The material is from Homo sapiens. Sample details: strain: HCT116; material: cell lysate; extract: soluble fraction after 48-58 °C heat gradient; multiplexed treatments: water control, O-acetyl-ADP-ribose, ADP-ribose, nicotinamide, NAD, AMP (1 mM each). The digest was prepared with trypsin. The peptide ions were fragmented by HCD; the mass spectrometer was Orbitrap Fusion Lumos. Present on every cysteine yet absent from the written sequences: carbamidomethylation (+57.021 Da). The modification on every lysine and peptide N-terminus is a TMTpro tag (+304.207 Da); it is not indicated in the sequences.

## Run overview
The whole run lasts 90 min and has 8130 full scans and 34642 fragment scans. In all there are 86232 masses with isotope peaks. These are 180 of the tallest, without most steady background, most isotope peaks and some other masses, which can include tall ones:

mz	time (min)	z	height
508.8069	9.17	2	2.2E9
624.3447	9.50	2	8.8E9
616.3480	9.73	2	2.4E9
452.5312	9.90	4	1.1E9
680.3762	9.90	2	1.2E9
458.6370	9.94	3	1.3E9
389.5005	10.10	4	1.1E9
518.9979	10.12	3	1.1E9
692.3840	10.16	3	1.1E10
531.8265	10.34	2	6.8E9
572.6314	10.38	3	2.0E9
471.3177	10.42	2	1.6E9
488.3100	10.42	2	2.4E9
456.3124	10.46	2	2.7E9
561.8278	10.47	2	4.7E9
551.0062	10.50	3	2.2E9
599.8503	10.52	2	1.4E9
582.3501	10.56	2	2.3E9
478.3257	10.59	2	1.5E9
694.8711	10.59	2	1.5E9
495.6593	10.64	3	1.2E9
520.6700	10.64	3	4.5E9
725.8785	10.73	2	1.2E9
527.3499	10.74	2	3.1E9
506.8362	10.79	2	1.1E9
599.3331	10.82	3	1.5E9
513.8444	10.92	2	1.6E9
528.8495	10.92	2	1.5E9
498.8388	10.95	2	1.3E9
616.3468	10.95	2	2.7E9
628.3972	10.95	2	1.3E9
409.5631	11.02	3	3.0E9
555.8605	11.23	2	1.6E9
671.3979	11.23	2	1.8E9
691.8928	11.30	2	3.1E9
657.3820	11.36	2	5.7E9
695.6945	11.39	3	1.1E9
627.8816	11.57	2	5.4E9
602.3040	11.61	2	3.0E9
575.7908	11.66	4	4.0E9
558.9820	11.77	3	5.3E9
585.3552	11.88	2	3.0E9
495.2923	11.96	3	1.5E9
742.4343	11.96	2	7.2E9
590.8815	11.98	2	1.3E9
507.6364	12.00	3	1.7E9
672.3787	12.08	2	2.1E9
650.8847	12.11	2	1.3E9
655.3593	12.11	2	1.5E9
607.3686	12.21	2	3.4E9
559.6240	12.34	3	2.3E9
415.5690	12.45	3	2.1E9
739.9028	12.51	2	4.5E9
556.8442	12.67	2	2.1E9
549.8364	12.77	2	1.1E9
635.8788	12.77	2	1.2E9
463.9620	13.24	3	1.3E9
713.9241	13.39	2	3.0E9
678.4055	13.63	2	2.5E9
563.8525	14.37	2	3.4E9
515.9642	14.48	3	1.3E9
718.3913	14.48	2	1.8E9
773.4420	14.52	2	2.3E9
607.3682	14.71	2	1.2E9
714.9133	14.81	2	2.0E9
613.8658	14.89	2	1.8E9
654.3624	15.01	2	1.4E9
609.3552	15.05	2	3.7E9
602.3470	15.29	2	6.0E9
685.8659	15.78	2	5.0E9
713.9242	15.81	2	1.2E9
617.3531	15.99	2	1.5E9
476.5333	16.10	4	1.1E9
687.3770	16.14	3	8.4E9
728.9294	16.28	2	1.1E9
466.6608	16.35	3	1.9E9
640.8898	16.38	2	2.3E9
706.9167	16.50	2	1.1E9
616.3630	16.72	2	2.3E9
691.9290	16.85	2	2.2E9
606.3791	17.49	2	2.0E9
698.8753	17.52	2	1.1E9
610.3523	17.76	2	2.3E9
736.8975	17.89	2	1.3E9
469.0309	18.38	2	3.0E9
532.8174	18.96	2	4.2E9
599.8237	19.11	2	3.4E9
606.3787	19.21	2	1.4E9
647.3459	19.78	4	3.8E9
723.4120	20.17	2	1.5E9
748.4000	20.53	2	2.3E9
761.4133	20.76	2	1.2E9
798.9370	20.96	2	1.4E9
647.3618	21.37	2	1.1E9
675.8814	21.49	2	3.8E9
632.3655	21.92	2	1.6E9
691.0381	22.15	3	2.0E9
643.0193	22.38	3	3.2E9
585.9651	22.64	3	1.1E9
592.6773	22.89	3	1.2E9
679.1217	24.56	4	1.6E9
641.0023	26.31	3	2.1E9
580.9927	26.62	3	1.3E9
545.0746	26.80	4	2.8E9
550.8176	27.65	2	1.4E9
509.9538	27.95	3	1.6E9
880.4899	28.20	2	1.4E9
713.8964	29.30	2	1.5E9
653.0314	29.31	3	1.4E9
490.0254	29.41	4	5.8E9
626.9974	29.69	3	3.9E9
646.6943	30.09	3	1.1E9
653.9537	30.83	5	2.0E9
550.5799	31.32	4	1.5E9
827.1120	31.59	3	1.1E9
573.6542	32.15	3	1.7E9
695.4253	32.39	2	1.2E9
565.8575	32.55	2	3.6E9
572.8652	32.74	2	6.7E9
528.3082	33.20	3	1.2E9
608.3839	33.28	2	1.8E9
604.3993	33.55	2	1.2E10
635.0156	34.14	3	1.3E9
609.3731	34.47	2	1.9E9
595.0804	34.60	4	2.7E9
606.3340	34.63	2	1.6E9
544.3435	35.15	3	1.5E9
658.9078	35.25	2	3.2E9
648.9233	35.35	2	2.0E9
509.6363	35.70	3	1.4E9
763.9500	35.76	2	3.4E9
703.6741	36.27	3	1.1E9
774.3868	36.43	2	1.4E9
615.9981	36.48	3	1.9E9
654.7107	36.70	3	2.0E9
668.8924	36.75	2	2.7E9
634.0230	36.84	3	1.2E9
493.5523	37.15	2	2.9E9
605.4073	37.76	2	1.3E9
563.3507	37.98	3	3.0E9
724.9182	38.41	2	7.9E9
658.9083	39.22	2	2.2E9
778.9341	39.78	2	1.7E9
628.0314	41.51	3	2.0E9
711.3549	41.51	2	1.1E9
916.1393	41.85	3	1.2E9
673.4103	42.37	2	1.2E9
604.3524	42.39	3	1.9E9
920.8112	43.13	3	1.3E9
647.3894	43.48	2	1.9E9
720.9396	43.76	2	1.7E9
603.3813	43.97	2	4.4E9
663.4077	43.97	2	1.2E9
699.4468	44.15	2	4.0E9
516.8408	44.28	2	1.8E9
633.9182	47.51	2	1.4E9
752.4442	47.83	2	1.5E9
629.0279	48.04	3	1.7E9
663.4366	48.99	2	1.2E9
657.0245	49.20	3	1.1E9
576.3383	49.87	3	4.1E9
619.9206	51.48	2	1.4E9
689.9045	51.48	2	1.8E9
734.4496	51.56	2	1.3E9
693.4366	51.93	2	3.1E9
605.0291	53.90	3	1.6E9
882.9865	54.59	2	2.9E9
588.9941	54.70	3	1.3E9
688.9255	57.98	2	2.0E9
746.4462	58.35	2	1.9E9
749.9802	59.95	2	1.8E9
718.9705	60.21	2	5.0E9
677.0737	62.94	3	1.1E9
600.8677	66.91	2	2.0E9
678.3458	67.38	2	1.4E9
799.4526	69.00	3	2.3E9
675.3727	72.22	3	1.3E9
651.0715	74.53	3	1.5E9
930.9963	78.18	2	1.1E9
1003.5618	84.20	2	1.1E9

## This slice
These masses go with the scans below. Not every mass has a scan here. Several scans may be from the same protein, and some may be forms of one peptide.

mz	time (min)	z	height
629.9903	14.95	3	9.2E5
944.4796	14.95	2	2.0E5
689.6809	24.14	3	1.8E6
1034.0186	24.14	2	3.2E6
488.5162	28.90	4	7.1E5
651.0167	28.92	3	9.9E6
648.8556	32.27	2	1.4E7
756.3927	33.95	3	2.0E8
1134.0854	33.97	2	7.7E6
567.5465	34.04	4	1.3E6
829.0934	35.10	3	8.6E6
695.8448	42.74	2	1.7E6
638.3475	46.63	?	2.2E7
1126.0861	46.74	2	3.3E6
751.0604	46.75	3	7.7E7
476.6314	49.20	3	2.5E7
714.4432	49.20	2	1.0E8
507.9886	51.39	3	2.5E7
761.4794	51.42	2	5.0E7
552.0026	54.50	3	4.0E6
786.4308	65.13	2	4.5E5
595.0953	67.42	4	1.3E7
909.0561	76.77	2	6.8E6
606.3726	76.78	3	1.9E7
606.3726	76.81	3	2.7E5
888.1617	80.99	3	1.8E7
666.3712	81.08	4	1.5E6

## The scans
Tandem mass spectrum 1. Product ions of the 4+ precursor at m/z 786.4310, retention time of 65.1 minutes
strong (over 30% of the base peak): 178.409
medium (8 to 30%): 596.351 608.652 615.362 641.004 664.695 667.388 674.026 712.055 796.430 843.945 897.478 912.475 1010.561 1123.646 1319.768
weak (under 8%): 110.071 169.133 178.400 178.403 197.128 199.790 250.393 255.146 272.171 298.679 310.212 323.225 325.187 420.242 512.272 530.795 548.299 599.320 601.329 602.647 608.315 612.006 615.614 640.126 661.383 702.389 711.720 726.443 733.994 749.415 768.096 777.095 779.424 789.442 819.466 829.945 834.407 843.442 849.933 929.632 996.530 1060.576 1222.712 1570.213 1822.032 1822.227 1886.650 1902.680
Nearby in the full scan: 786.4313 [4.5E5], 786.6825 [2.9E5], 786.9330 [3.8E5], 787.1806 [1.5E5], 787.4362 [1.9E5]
Proposed peptides: no reliable match

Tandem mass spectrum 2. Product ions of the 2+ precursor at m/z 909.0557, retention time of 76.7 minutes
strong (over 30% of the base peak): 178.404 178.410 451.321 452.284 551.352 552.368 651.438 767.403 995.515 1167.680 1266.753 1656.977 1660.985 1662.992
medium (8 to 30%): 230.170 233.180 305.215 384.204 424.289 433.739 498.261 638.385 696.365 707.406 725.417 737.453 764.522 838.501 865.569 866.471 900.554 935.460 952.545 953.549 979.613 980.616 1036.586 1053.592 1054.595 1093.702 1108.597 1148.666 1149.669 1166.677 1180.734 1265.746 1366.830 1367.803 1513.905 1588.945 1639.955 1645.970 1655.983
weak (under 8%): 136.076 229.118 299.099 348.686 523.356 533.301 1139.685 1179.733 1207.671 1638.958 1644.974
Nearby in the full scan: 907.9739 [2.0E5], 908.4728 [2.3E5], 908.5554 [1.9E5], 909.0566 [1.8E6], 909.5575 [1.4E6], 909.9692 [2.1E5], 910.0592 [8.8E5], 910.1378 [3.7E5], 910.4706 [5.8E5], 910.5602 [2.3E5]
Proposed peptides:
1. FVSSINTLVTK (99%)
Source protein: Arfaptin-2 (ARFIP2, P53365)
Peak assignments: 305.215 [cleaved tag]; 424.289 [a1]; 451.321 [y1]; 452.284 [b1]; 523.356 [a2]; 551.352 [b2]; 552.368 [y2]; 638.385 [b3]; 651.438 [y3]; 707.406 [b4-H2O]; 725.417 [b4]; 764.522 [y4]; 838.501 [b5]; 865.569 [y5]; 952.545 [b6]; 953.549 [b6 M+1]; 979.613 [y6]; 980.616 [y6 M+1]; 1053.592 [b7]; 1054.595 [b7 M+1]; 1148.666 [b8-H2O]; 1149.669 [b8-H2O M+1]; 1166.677 [b8]; 1179.733 [y8]; 1180.734 [y8 M+1]; 1265.746 [b9]; 1266.753 [y9]

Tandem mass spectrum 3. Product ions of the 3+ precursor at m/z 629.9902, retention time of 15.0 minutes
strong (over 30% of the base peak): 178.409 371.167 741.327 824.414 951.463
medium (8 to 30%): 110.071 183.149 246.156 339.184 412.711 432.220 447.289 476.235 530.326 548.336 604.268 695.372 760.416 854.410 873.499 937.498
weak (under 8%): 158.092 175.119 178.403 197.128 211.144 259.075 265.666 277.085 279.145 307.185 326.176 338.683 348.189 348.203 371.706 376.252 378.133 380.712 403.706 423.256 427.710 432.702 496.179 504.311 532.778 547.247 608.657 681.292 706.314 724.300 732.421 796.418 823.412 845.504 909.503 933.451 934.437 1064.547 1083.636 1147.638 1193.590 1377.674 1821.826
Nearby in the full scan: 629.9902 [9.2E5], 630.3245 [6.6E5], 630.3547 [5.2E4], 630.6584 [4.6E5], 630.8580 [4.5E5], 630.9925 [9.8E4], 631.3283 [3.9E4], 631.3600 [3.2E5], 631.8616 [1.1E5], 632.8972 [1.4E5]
Proposed peptides:
1. AATM[+15.9949]EIPIHGN[+0.9840]GEAR (99%)
Source protein: Arfaptin-2 (ARFIP2, P53365)
Peak assignments: 110.071 [H immonium]; 158.092 [y1-NH3]; 175.119 [y1]; 183.149 [internal IP-CO]; 211.144 [internal IP]; 246.156 [y2]; 259.075 [internal M[+15.9949]E-H2O]; 277.085 [internal M[+15.9949]E]; 348.203 [internal PIH]; 371.167 [y7 2+]; 376.252 [b1]; 378.133 [internal TM[+15.9949]E]; 427.710 [y8 2+]; 432.220 [y4]; 447.289 [b2]; 476.235 [y9 2+]; 530.326 [b3-H2O]; 532.778 [y10 2+]; 547.247 [y5]; 548.336 [b3]; 604.268 [y6]; 608.657 [parent-CH4SO 3+]; 695.372 [b4]; 724.300 [y7-NH3]; 741.327 [y7]; 760.416 [b5-CH4SO]; 796.418 [a5]; 824.414 [b5]; 854.410 [y8]; 873.499 [b6-CH4SO]; 909.503 [a6]; 933.451 [y9-H2O]; 934.437 [y9-NH3]; 937.498 [b6]; 951.463 [y9]; 1064.547 [y10]; 1083.636 [b8-CH4SO]; 1147.638 [b8]; 1193.590 [y11]; 1377.674 [y13-CH4SO]

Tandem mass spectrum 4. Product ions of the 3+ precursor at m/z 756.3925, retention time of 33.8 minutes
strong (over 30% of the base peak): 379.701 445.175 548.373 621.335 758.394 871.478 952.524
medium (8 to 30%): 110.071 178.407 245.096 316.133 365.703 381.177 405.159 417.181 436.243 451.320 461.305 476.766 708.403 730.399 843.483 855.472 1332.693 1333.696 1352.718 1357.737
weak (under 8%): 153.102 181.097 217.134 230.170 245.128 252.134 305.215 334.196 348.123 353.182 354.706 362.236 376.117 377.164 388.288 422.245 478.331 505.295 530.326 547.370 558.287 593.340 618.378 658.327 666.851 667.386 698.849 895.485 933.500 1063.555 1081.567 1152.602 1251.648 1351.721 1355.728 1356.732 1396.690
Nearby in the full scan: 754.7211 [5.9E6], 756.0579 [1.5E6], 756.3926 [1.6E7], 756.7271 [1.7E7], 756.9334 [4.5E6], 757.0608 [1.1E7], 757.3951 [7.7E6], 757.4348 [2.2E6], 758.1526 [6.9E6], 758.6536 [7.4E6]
Proposed peptides:
1. GVCHIPM[+15.9949]AEPFCPK (99%)
Source protein: S-methyl-5'-thioadenosine phosphorylase (MTAP, Q13126)
Peak assignments: 110.071 [H immonium]; 217.134 [internal PF-CO]; 245.096 [internal PM[+15.9949]]; 245.128 [internal PF]; 305.215 [cleaved tag]; 316.133 [internal PM[+15.9949]A]; 348.123 [internal M[+15.9949]AE]; 354.706 [y3 2+]; 362.236 [b1]; 379.701 [b4 2+]; 405.159 [internal PFC]; 436.243 [b5 2+]; 445.175 [internal PM[+15.9949]AE]; 451.320 [y1]; 461.305 [b2]; 476.766 [y5 2+]; 548.373 [y2]; 558.287 [b7 2+]; 593.340 [a3]; 621.335 [b3]; 658.327 [b9 2+]; 666.851 [y9-CH4SO 2+]; 698.849 [y9 2+]; 708.403 [y3]; 730.399 [a4]; 758.394 [b4]; 843.483 [a5]; 855.472 [y4]; 871.478 [b5]; 952.524 [y5]; 1063.555 [y6-H2O]; 1081.567 [y6]; 1152.602 [y7]; 1251.648 [b9-CH4SO]; 1332.693 [y9-CH4SO]; 1333.696 [y9-CH4SO M+1]; 1396.690 [y9]

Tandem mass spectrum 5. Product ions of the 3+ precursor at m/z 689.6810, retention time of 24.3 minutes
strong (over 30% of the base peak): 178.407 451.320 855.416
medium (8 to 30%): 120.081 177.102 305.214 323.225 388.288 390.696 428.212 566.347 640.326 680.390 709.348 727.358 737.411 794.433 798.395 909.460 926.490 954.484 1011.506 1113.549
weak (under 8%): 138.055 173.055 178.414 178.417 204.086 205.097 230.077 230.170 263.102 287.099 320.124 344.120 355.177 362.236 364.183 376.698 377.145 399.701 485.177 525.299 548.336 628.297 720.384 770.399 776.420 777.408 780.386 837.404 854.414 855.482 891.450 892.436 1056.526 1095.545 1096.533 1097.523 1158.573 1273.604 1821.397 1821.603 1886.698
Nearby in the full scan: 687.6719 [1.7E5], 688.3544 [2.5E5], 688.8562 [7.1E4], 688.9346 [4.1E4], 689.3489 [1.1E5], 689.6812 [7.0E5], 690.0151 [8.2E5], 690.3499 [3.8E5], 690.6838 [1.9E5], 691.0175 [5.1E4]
Proposed peptides:
1. GYDSAGVGFDGGNDK (99%)
Source protein: Glutamine--fructose-6-phosphate aminotransferase [isomerizing] 1 (GFPT1, Q06210)
Peak assignments: 120.081 [F immonium]; 173.055 [internal DG]; 177.102 [internal GF-CO]; 205.097 [internal GF]; 230.077 [internal ND]; 263.102 [internal FD]; 287.099 [internal GND]; 305.214 [cleaved tag]; 320.124 [internal GFD]; 344.120 [internal DGGN]; 362.236 [b1]; 377.145 [internal GFDG]; 451.320 [y1]; 525.299 [b2]; 548.336 [y2-H2O]; 566.347 [y2]; 640.326 [b3]; 680.390 [y3]; 709.348 [b4-H2O]; 720.384 [y4-NH3]; 727.358 [b4]; 737.411 [y4]; 770.399 [a5]; 776.420 [y5-H2O]; 777.408 [y5-NH3]; 780.386 [b5-H2O]; 794.433 [y5]; 798.395 [b5]; 837.404 [b6-H2O]; 855.416 [b6]; 891.450 [y6-H2O]; 892.436 [y6-NH3]; 909.460 [y6]; 926.490 [a7]; 954.484 [b7]; 1011.506 [b8]; 1056.526 [y7]; 1095.545 [y8-H2O]; 1113.549 [y8]; 1158.573 [b9]; 1273.604 [b10]

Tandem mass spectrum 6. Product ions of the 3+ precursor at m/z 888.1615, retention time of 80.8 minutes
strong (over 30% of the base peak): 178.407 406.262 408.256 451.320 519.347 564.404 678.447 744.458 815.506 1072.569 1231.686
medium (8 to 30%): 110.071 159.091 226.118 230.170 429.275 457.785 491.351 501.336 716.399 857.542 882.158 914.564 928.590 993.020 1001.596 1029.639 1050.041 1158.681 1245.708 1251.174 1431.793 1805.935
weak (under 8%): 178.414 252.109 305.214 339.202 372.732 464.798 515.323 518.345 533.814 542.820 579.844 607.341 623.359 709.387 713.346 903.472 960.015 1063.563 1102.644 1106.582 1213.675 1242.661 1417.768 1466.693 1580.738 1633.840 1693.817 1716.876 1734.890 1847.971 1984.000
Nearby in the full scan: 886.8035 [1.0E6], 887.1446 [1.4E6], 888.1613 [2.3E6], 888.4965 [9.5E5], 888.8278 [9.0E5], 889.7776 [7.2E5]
Proposed peptides:
1. TIPQIGSTEWSETLHNLK (99%)
Source protein: S-methyl-5'-thioadenosine phosphorylase (MTAP, Q13126)
Peak assignments: 110.071 [H immonium]; 159.091 [W immonium]; 226.118 [internal PQ]; 252.109 [internal HN]; 305.214 [cleaved tag]; 339.202 [internal IPQ]; 406.262 [b1]; 408.256 [y4 2+]; 451.320 [y1]; 464.798 [y5 2+]; 491.351 [a2]; 501.336 [b2-H2O]; 515.323 [y6 2+]; 519.347 [b2]; 564.404 [y2]; 579.844 [y7 2+]; 623.359 [y8 2+]; 678.447 [y3]; 716.399 [y9 2+]; 744.458 [b4]; 815.506 [y4]; 857.542 [b5]; 882.158 [parent-H2O 3+]; 903.472 [y13 2+]; 914.564 [b6]; 928.590 [y5]; 960.015 [y14 2+]; 993.020 [b15 2+]; 1001.596 [b7]; 1029.639 [y6]; 1050.041 [b16 2+]; 1063.563 [y16-H2O 2+]; 1072.569 [y16 2+]; 1102.644 [b8]; 1106.582 [b17 2+]; 1158.681 [y7]; 1213.675 [b9-H2O]; 1231.686 [b9]; 1245.708 [y8]; 1417.768 [b10]; 1431.793 [y9]; 1633.840 [b12]; 1716.876 [b13-H2O]; 1734.890 [b13]; 1805.935 [y13]; 1847.971 [b14]

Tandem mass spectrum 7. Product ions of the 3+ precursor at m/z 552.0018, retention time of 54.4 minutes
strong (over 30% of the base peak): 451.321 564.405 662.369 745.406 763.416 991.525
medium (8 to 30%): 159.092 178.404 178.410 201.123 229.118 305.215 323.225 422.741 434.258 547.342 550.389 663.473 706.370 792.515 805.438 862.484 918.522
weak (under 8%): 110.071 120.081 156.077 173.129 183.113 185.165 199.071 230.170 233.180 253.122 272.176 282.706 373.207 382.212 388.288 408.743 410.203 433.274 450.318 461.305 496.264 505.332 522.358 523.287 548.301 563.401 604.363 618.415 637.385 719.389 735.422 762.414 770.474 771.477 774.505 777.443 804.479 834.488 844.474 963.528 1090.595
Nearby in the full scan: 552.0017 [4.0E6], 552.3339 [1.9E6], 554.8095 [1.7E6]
Proposed peptides:
1. ELDTVEVLK (99%)
Source protein: Nischarin (NISCH, Q9Y2I1)
Peak assignments: 173.129 [internal TV-CO]; 183.113 [internal TV-H2O]; 201.123 [internal TV]; 229.118 [internal LD]; 282.706 [y2 2+]; 305.215 [cleaved tag]; 434.258 [b1]; 451.321 [y1]; 547.342 [b2]; 564.405 [y2]; 662.369 [b3]; 663.473 [y3]; 735.422 [a4]; 745.406 [b4-H2O]; 763.416 [b4]; 774.505 [y4-H2O]; 792.515 [y4]; 834.488 [a5]; 844.474 [b5-H2O]; 862.484 [b5]; 963.528 [a6]; 991.525 [b6]; 1090.595 [b7]

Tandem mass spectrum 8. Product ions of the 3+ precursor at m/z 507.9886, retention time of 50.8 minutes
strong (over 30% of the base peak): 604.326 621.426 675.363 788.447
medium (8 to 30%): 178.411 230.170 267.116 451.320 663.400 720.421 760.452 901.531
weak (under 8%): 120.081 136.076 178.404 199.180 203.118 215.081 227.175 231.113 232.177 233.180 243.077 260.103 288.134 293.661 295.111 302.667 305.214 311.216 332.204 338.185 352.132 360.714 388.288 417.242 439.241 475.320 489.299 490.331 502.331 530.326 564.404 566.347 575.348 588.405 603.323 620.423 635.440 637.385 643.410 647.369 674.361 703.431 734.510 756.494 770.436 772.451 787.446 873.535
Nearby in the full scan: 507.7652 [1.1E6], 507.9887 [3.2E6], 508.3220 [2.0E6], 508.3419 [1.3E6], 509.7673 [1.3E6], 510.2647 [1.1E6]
Proposed peptides:
1. PSDALILGK (99%)
Source protein: S-methyl-5'-thioadenosine phosphorylase (MTAP, Q13126)
Peak assignments: 199.180 [internal LI-CO]; 227.175 [internal LI]; 305.214 [cleaved tag]; 311.216 [y3 2+]; 451.320 [y1]; 489.299 [b2]; 490.331 [y2-H2O]; 604.326 [b3]; 621.426 [y3]; 647.369 [a4]; 675.363 [b4]; 734.510 [y4]; 760.452 [a5]; 770.436 [b5-H2O]; 788.447 [b5]; 873.535 [a6]; 901.531 [b6]

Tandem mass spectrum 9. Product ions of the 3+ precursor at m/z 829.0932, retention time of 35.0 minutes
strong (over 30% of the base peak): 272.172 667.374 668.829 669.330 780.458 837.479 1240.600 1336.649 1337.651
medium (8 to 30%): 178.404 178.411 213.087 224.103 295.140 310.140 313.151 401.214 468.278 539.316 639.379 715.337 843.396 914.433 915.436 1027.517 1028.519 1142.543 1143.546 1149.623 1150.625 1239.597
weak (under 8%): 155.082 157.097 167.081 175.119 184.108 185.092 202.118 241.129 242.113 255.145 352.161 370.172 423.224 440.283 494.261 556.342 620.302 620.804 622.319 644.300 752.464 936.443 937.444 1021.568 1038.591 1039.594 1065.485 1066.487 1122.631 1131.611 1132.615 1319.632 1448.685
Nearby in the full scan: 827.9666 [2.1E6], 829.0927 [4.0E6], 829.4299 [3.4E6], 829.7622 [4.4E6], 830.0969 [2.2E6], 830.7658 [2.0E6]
Proposed peptides: unidentified

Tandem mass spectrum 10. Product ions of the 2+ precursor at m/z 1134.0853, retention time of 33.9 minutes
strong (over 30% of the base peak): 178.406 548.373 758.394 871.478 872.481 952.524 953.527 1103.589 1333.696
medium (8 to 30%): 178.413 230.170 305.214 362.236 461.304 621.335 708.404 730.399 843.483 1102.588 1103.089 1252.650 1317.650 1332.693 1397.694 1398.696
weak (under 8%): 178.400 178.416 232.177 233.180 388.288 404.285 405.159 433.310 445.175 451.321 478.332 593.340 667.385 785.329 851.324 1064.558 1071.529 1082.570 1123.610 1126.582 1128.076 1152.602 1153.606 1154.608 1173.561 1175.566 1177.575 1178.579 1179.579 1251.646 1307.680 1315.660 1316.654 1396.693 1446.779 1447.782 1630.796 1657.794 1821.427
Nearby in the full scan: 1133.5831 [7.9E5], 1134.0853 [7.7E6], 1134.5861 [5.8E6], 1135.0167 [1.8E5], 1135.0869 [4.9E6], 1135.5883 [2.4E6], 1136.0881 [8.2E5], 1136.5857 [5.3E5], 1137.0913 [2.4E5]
The same neutral mass as scan 4, in a different charge state and at about the same time. Shared peaks include that scan's b4, b5, y1, y2, y3, y5, y7 and y9.
Proposed peptides:
1. GVCHIPM[+15.9949]AEPFCPK (99%)
Source protein: S-methyl-5'-thioadenosine phosphorylase (MTAP, Q13126)
Peak assignments: 305.214 [cleaved tag]; 362.236 [b1]; 405.159 [internal PFC]; 433.310 [a2]; 445.175 [internal PM[+15.9949]AE]; 451.321 [y1]; 461.304 [b2]; 548.373 [y2]; 593.340 [a3]; 621.335 [b3]; 708.404 [y3]; 730.399 [a4]; 758.394 [b4]; 843.483 [a5]; 871.478 [b5]; 872.481 [b5 M+1]; 952.524 [y5]; 953.527 [y5 M+1]; 1152.602 [y7]; 1153.606 [y7 M+1]; 1154.608 [y7 M+2]; 1251.646 [b9-CH4SO]; 1332.693 [y9-CH4SO]; 1396.693 [y9]

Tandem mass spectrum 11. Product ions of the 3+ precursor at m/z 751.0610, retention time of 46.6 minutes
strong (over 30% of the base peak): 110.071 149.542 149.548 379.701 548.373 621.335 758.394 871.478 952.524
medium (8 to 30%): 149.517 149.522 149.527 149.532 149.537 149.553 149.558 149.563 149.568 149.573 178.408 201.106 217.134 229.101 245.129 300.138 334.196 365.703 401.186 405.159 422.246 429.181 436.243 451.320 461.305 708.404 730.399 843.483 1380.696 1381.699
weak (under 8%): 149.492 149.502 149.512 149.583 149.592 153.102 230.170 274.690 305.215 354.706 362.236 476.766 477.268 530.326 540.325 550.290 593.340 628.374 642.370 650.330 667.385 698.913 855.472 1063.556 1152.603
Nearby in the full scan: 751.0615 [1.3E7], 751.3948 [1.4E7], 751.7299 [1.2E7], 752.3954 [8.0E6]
Compared with scan 4, this peptide measures about 15.99 Da lighter. The peaks in common include that scan's y1, y2, y3, y3 2+, y4, y5, y5 2+ and y7. Moved by the same mass, divided by the ion's charge: scan 4's b7 2+ to 550.290, b9 2+ to 650.330, y9 to 1380.696.
Proposed peptides:
1. GVCHIPMAEPFCPK (99%)
Source protein: S-methyl-5'-thioadenosine phosphorylase (MTAP, Q13126)
Peak assignments: 110.071 [H immonium]; 201.106 [internal PM-CO]; 217.134 [internal PF-CO]; 229.101 [internal PM]; 245.129 [internal PF]; 274.690 [y2 2+]; 300.138 [internal PMA]; 305.215 [cleaved tag]; 354.706 [y3 2+]; 362.236 [b1]; 379.701 [b4 2+]; 405.159 [internal PFC]; 429.181 [internal PMAE]; 436.243 [b5 2+]; 451.320 [y1]; 461.305 [b2]; 476.766 [y5 2+]; 477.268 [y5 2+ M+1]; 548.373 [y2]; 550.290 [b7 2+]; 593.340 [a3]; 621.335 [b3]; 650.330 [b9 2+]; 708.404 [y3]; 730.399 [a4]; 758.394 [b4]; 843.483 [a5]; 855.472 [y4]; 871.478 [b5]; 952.524 [y5]; 1063.556 [y6-H2O]; 1152.603 [y7]; 1380.696 [y9]; 1381.699 [y9 M+1]

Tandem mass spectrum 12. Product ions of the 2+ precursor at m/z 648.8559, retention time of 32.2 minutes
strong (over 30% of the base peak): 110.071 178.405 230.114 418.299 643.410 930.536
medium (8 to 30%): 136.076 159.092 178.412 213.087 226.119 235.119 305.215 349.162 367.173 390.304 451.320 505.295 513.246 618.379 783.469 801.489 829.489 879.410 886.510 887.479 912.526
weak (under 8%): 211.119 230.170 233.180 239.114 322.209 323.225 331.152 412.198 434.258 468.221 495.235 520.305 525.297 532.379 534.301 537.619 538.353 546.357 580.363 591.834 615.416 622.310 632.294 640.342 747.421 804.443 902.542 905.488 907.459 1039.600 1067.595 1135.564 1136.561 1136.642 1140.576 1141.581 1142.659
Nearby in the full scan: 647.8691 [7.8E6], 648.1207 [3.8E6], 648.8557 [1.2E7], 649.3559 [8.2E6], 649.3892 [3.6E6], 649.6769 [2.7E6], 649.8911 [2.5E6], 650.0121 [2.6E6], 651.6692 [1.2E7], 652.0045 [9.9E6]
Proposed peptides:
1. LPQWTHPN (95%)
Source protein: Trinucleotide repeat-containing gene 6C protein (TNRC6C, Q9HCJ0)
Peak assignments: 110.071 [H immonium]; 159.092 [W immonium]; 211.119 [internal TH-CO]; 213.087 [y2-NH3]; 226.119 [internal PQ]; 230.114 [y2]; 235.119 [internal HP]; 239.114 [internal TH]; 305.215 [cleaved tag]; 349.162 [y3-H2O]; 367.173 [y3]; 390.304 [a1]; 412.198 [internal PQW]; 418.299 [b1]; 468.221 [y4]; 513.246 [internal PQWT]; 525.297 [b6-H2O 2+]; 534.301 [b6 2+]; 615.416 [a3]; 640.342 [parent-NH3 2+]; 643.410 [b3]; 801.489 [a4]; 829.489 [b4]; 879.410 [y7]; 902.542 [a5]; 912.526 [b5-H2O]; 930.536 [b5]; 1039.600 [a6]; 1067.595 [b6]

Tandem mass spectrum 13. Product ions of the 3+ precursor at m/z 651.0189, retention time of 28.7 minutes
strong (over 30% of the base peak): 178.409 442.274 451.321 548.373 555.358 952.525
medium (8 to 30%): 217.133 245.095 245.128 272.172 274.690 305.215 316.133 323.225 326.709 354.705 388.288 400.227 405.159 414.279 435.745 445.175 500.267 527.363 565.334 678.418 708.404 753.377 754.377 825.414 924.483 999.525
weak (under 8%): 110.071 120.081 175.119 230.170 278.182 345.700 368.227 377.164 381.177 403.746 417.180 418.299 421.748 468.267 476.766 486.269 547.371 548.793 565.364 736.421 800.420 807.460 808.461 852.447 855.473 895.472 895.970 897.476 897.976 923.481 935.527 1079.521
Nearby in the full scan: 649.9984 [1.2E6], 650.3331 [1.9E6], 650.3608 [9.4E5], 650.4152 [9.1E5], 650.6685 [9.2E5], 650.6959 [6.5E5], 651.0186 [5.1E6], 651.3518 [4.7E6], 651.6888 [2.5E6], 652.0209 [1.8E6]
Against scan 4, the neutral mass is about 316.12 Da lighter. Recurring here: that scan's y1, y2, y3, y3 2+, y4, y5 and y5 2+. Shifted by that mass, divided by the ion's charge: scan 4's b4 to 442.274 (b1 here), b5 to 555.358 (b2 here), b5 2+ to 278.182 (b2 2+ here), b7 2+ to 400.227 (b4 2+ here), b9 2+ to 500.267 (b6 2+ here).
Proposed peptides:
1. HIPM[+15.9949]AEPFCPK (99%)
Source protein: S-methyl-5'-thioadenosine phosphorylase (MTAP, Q13126)
Peak assignments: 110.071 [H immonium]; 120.081 [F immonium]; 217.133 [internal PF-CO]; 245.095 [internal PM[+15.9949]]; 245.128 [internal PF]; 274.690 [y2 2+]; 278.182 [b2 2+]; 305.215 [cleaved tag]; 316.133 [internal PM[+15.9949]A]; 326.709 [b3 2+]; 354.705 [y3 2+]; 400.227 [b4 2+]; 405.159 [internal PFC]; 414.279 [a1]; 435.745 [b5 2+]; 442.274 [b1]; 445.175 [internal PM[+15.9949]AE]; 451.321 [y1]; 476.766 [y5 2+]; 500.267 [b6 2+]; 527.363 [a2]; 548.373 [y2]; 548.793 [b7 2+]; 555.358 [b2]; 708.404 [y3]; 855.473 [y4]; 935.527 [b6-CH4SO]; 952.525 [y5]; 999.525 [b6]

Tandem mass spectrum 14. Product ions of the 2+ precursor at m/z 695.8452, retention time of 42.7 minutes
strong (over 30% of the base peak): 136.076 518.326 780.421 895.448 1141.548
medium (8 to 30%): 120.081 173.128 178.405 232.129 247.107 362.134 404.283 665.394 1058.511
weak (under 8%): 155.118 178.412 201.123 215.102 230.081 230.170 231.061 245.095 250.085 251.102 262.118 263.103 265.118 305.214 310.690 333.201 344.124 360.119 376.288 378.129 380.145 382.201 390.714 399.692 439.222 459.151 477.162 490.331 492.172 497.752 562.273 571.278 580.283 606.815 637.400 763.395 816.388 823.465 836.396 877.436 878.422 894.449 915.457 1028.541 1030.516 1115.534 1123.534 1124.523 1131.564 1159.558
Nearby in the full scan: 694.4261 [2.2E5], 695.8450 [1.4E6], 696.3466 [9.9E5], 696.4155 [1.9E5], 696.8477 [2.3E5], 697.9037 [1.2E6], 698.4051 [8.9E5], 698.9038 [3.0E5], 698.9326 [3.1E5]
Proposed peptides:
1. VNFDDYTVN (99%)
Source protein: Glutamine--fructose-6-phosphate aminotransferase [isomerizing] 1 (GFPT1, Q06210)
Peak assignments: 120.081 [F immonium]; 136.076 [Y immonium]; 173.128 [internal TV-CO]; 201.123 [internal TV]; 215.102 [y2-NH3]; 231.061 [internal DD]; 232.129 [y2]; 247.107 [internal YT-H2O]; 262.118 [internal NF]; 263.103 [internal FD]; 265.118 [internal YT]; 305.214 [cleaved tag]; 362.134 [internal DYT-H2O]; 376.288 [a1]; 378.129 [internal FDD]; 380.145 [internal DYT]; 404.283 [b1]; 490.331 [a2]; 492.172 [internal NFDD]; 518.326 [b2]; 637.400 [a3]; 665.394 [b3]; 763.395 [b4-NH3]; 780.421 [b4]; 877.436 [b5-H2O]; 878.422 [b5-NH3]; 895.448 [b5]; 1030.516 [a6]; 1058.511 [b6]; 1131.564 [a7]; 1141.548 [b7-H2O]; 1159.558 [b7]

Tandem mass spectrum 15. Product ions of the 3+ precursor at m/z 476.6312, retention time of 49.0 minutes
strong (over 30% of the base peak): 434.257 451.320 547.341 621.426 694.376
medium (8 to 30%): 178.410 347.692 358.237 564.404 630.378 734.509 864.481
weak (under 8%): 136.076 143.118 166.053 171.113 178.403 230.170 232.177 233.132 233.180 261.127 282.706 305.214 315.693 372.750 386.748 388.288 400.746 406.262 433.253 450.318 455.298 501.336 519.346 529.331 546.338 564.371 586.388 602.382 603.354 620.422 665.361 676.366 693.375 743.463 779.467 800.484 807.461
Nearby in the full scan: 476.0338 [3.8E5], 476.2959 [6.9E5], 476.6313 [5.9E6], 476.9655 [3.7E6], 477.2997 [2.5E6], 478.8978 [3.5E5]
Proposed peptides:
1. EIM[+15.9949]LGLK (99%)
Source protein: Glutamine--fructose-6-phosphate aminotransferase [isomerizing] 1 (GFPT1, Q06210)
Peak assignments: 143.118 [internal LG-CO]; 171.113 [internal LG]; 233.132 [internal IM[+15.9949]-CO]; 261.127 [internal IM[+15.9949]]; 282.706 [y2 2+]; 305.214 [cleaved tag]; 406.262 [a1]; 434.257 [b1]; 451.320 [y1]; 455.298 [parent-CH4SO 3+]; 519.346 [a2]; 529.331 [b2-H2O]; 547.341 [b2]; 564.404 [y2]; 621.426 [y3]; 630.378 [b3-CH4SO]; 676.366 [b3-H2O]; 694.376 [b3]; 734.509 [y4]; 743.463 [b4-CH4SO]; 779.467 [a4]; 800.484 [b5-CH4SO]; 807.461 [b4]; 864.481 [b5]

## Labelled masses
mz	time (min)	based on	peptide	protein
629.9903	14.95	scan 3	AATM[+15.9949]EIPIHGN[+0.9840]GEAR	ARFIP2
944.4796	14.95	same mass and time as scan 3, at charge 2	AATM[+15.9949]EIPIHGN[+0.9840]GEAR	ARFIP2
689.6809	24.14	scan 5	GYDSAGVGFDGGNDK	GFPT1
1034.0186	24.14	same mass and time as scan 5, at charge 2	GYDSAGVGFDGGNDK	GFPT1
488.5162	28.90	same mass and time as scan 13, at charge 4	HIPM[+15.9949]AEPFCPK	MTAP
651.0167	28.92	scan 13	HIPM[+15.9949]AEPFCPK	MTAP
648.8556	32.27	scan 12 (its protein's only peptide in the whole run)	LPQWTHPN	TNRC6C (rests on one peptide)
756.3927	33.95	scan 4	GVCHIPM[+15.9949]AEPFCPK	MTAP
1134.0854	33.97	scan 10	GVCHIPM[+15.9949]AEPFCPK	MTAP
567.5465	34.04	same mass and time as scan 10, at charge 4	GVCHIPM[+15.9949]AEPFCPK	MTAP
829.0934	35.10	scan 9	unknown	-
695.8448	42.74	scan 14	VNFDDYTVN	GFPT1
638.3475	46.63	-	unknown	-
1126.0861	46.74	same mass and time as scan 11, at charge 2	GVCHIPMAEPFCPK	MTAP
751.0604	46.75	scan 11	GVCHIPMAEPFCPK	MTAP
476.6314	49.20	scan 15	EIM[+15.9949]LGLK	GFPT1
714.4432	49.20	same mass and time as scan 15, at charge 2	EIM[+15.9949]LGLK	GFPT1
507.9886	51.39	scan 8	PSDALILGK	MTAP
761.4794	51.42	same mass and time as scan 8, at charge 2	PSDALILGK	MTAP
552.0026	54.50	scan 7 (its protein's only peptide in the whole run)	ELDTVEVLK	NISCH (rests on one peptide)
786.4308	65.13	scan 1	unknown	-
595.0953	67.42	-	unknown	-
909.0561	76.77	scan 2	FVSSINTLVTK	ARFIP2
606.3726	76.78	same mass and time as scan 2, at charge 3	FVSSINTLVTK	ARFIP2
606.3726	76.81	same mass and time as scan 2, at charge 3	FVSSINTLVTK	ARFIP2
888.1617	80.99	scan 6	TIPQIGSTEWSETLHNLK	MTAP
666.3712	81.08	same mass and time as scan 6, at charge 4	TIPQIGSTEWSETLHNLK	MTAP

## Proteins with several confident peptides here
- Scans 2 and 3: 2 peptides of Arfaptin-2 (ARFIP2, P53365). These scans cover residues 9-23 and 206-216 of its 341 residues.
- Scans 4, 6, 8, 10, 11 and 13: 4 peptides of S-methyl-5'-thioadenosine phosphorylase (MTAP, Q13126). These scans cover residues 41-49, 134-147 and 254-271 of its 283 residues.
- Scans 5, 14 and 15: 3 peptides of Glutamine--fructose-6-phosphate aminotransferase [isomerizing] 1 (GFPT1, Q06210). These scans cover residues 34-48, 362-370 and 523-529 of its 699 residues.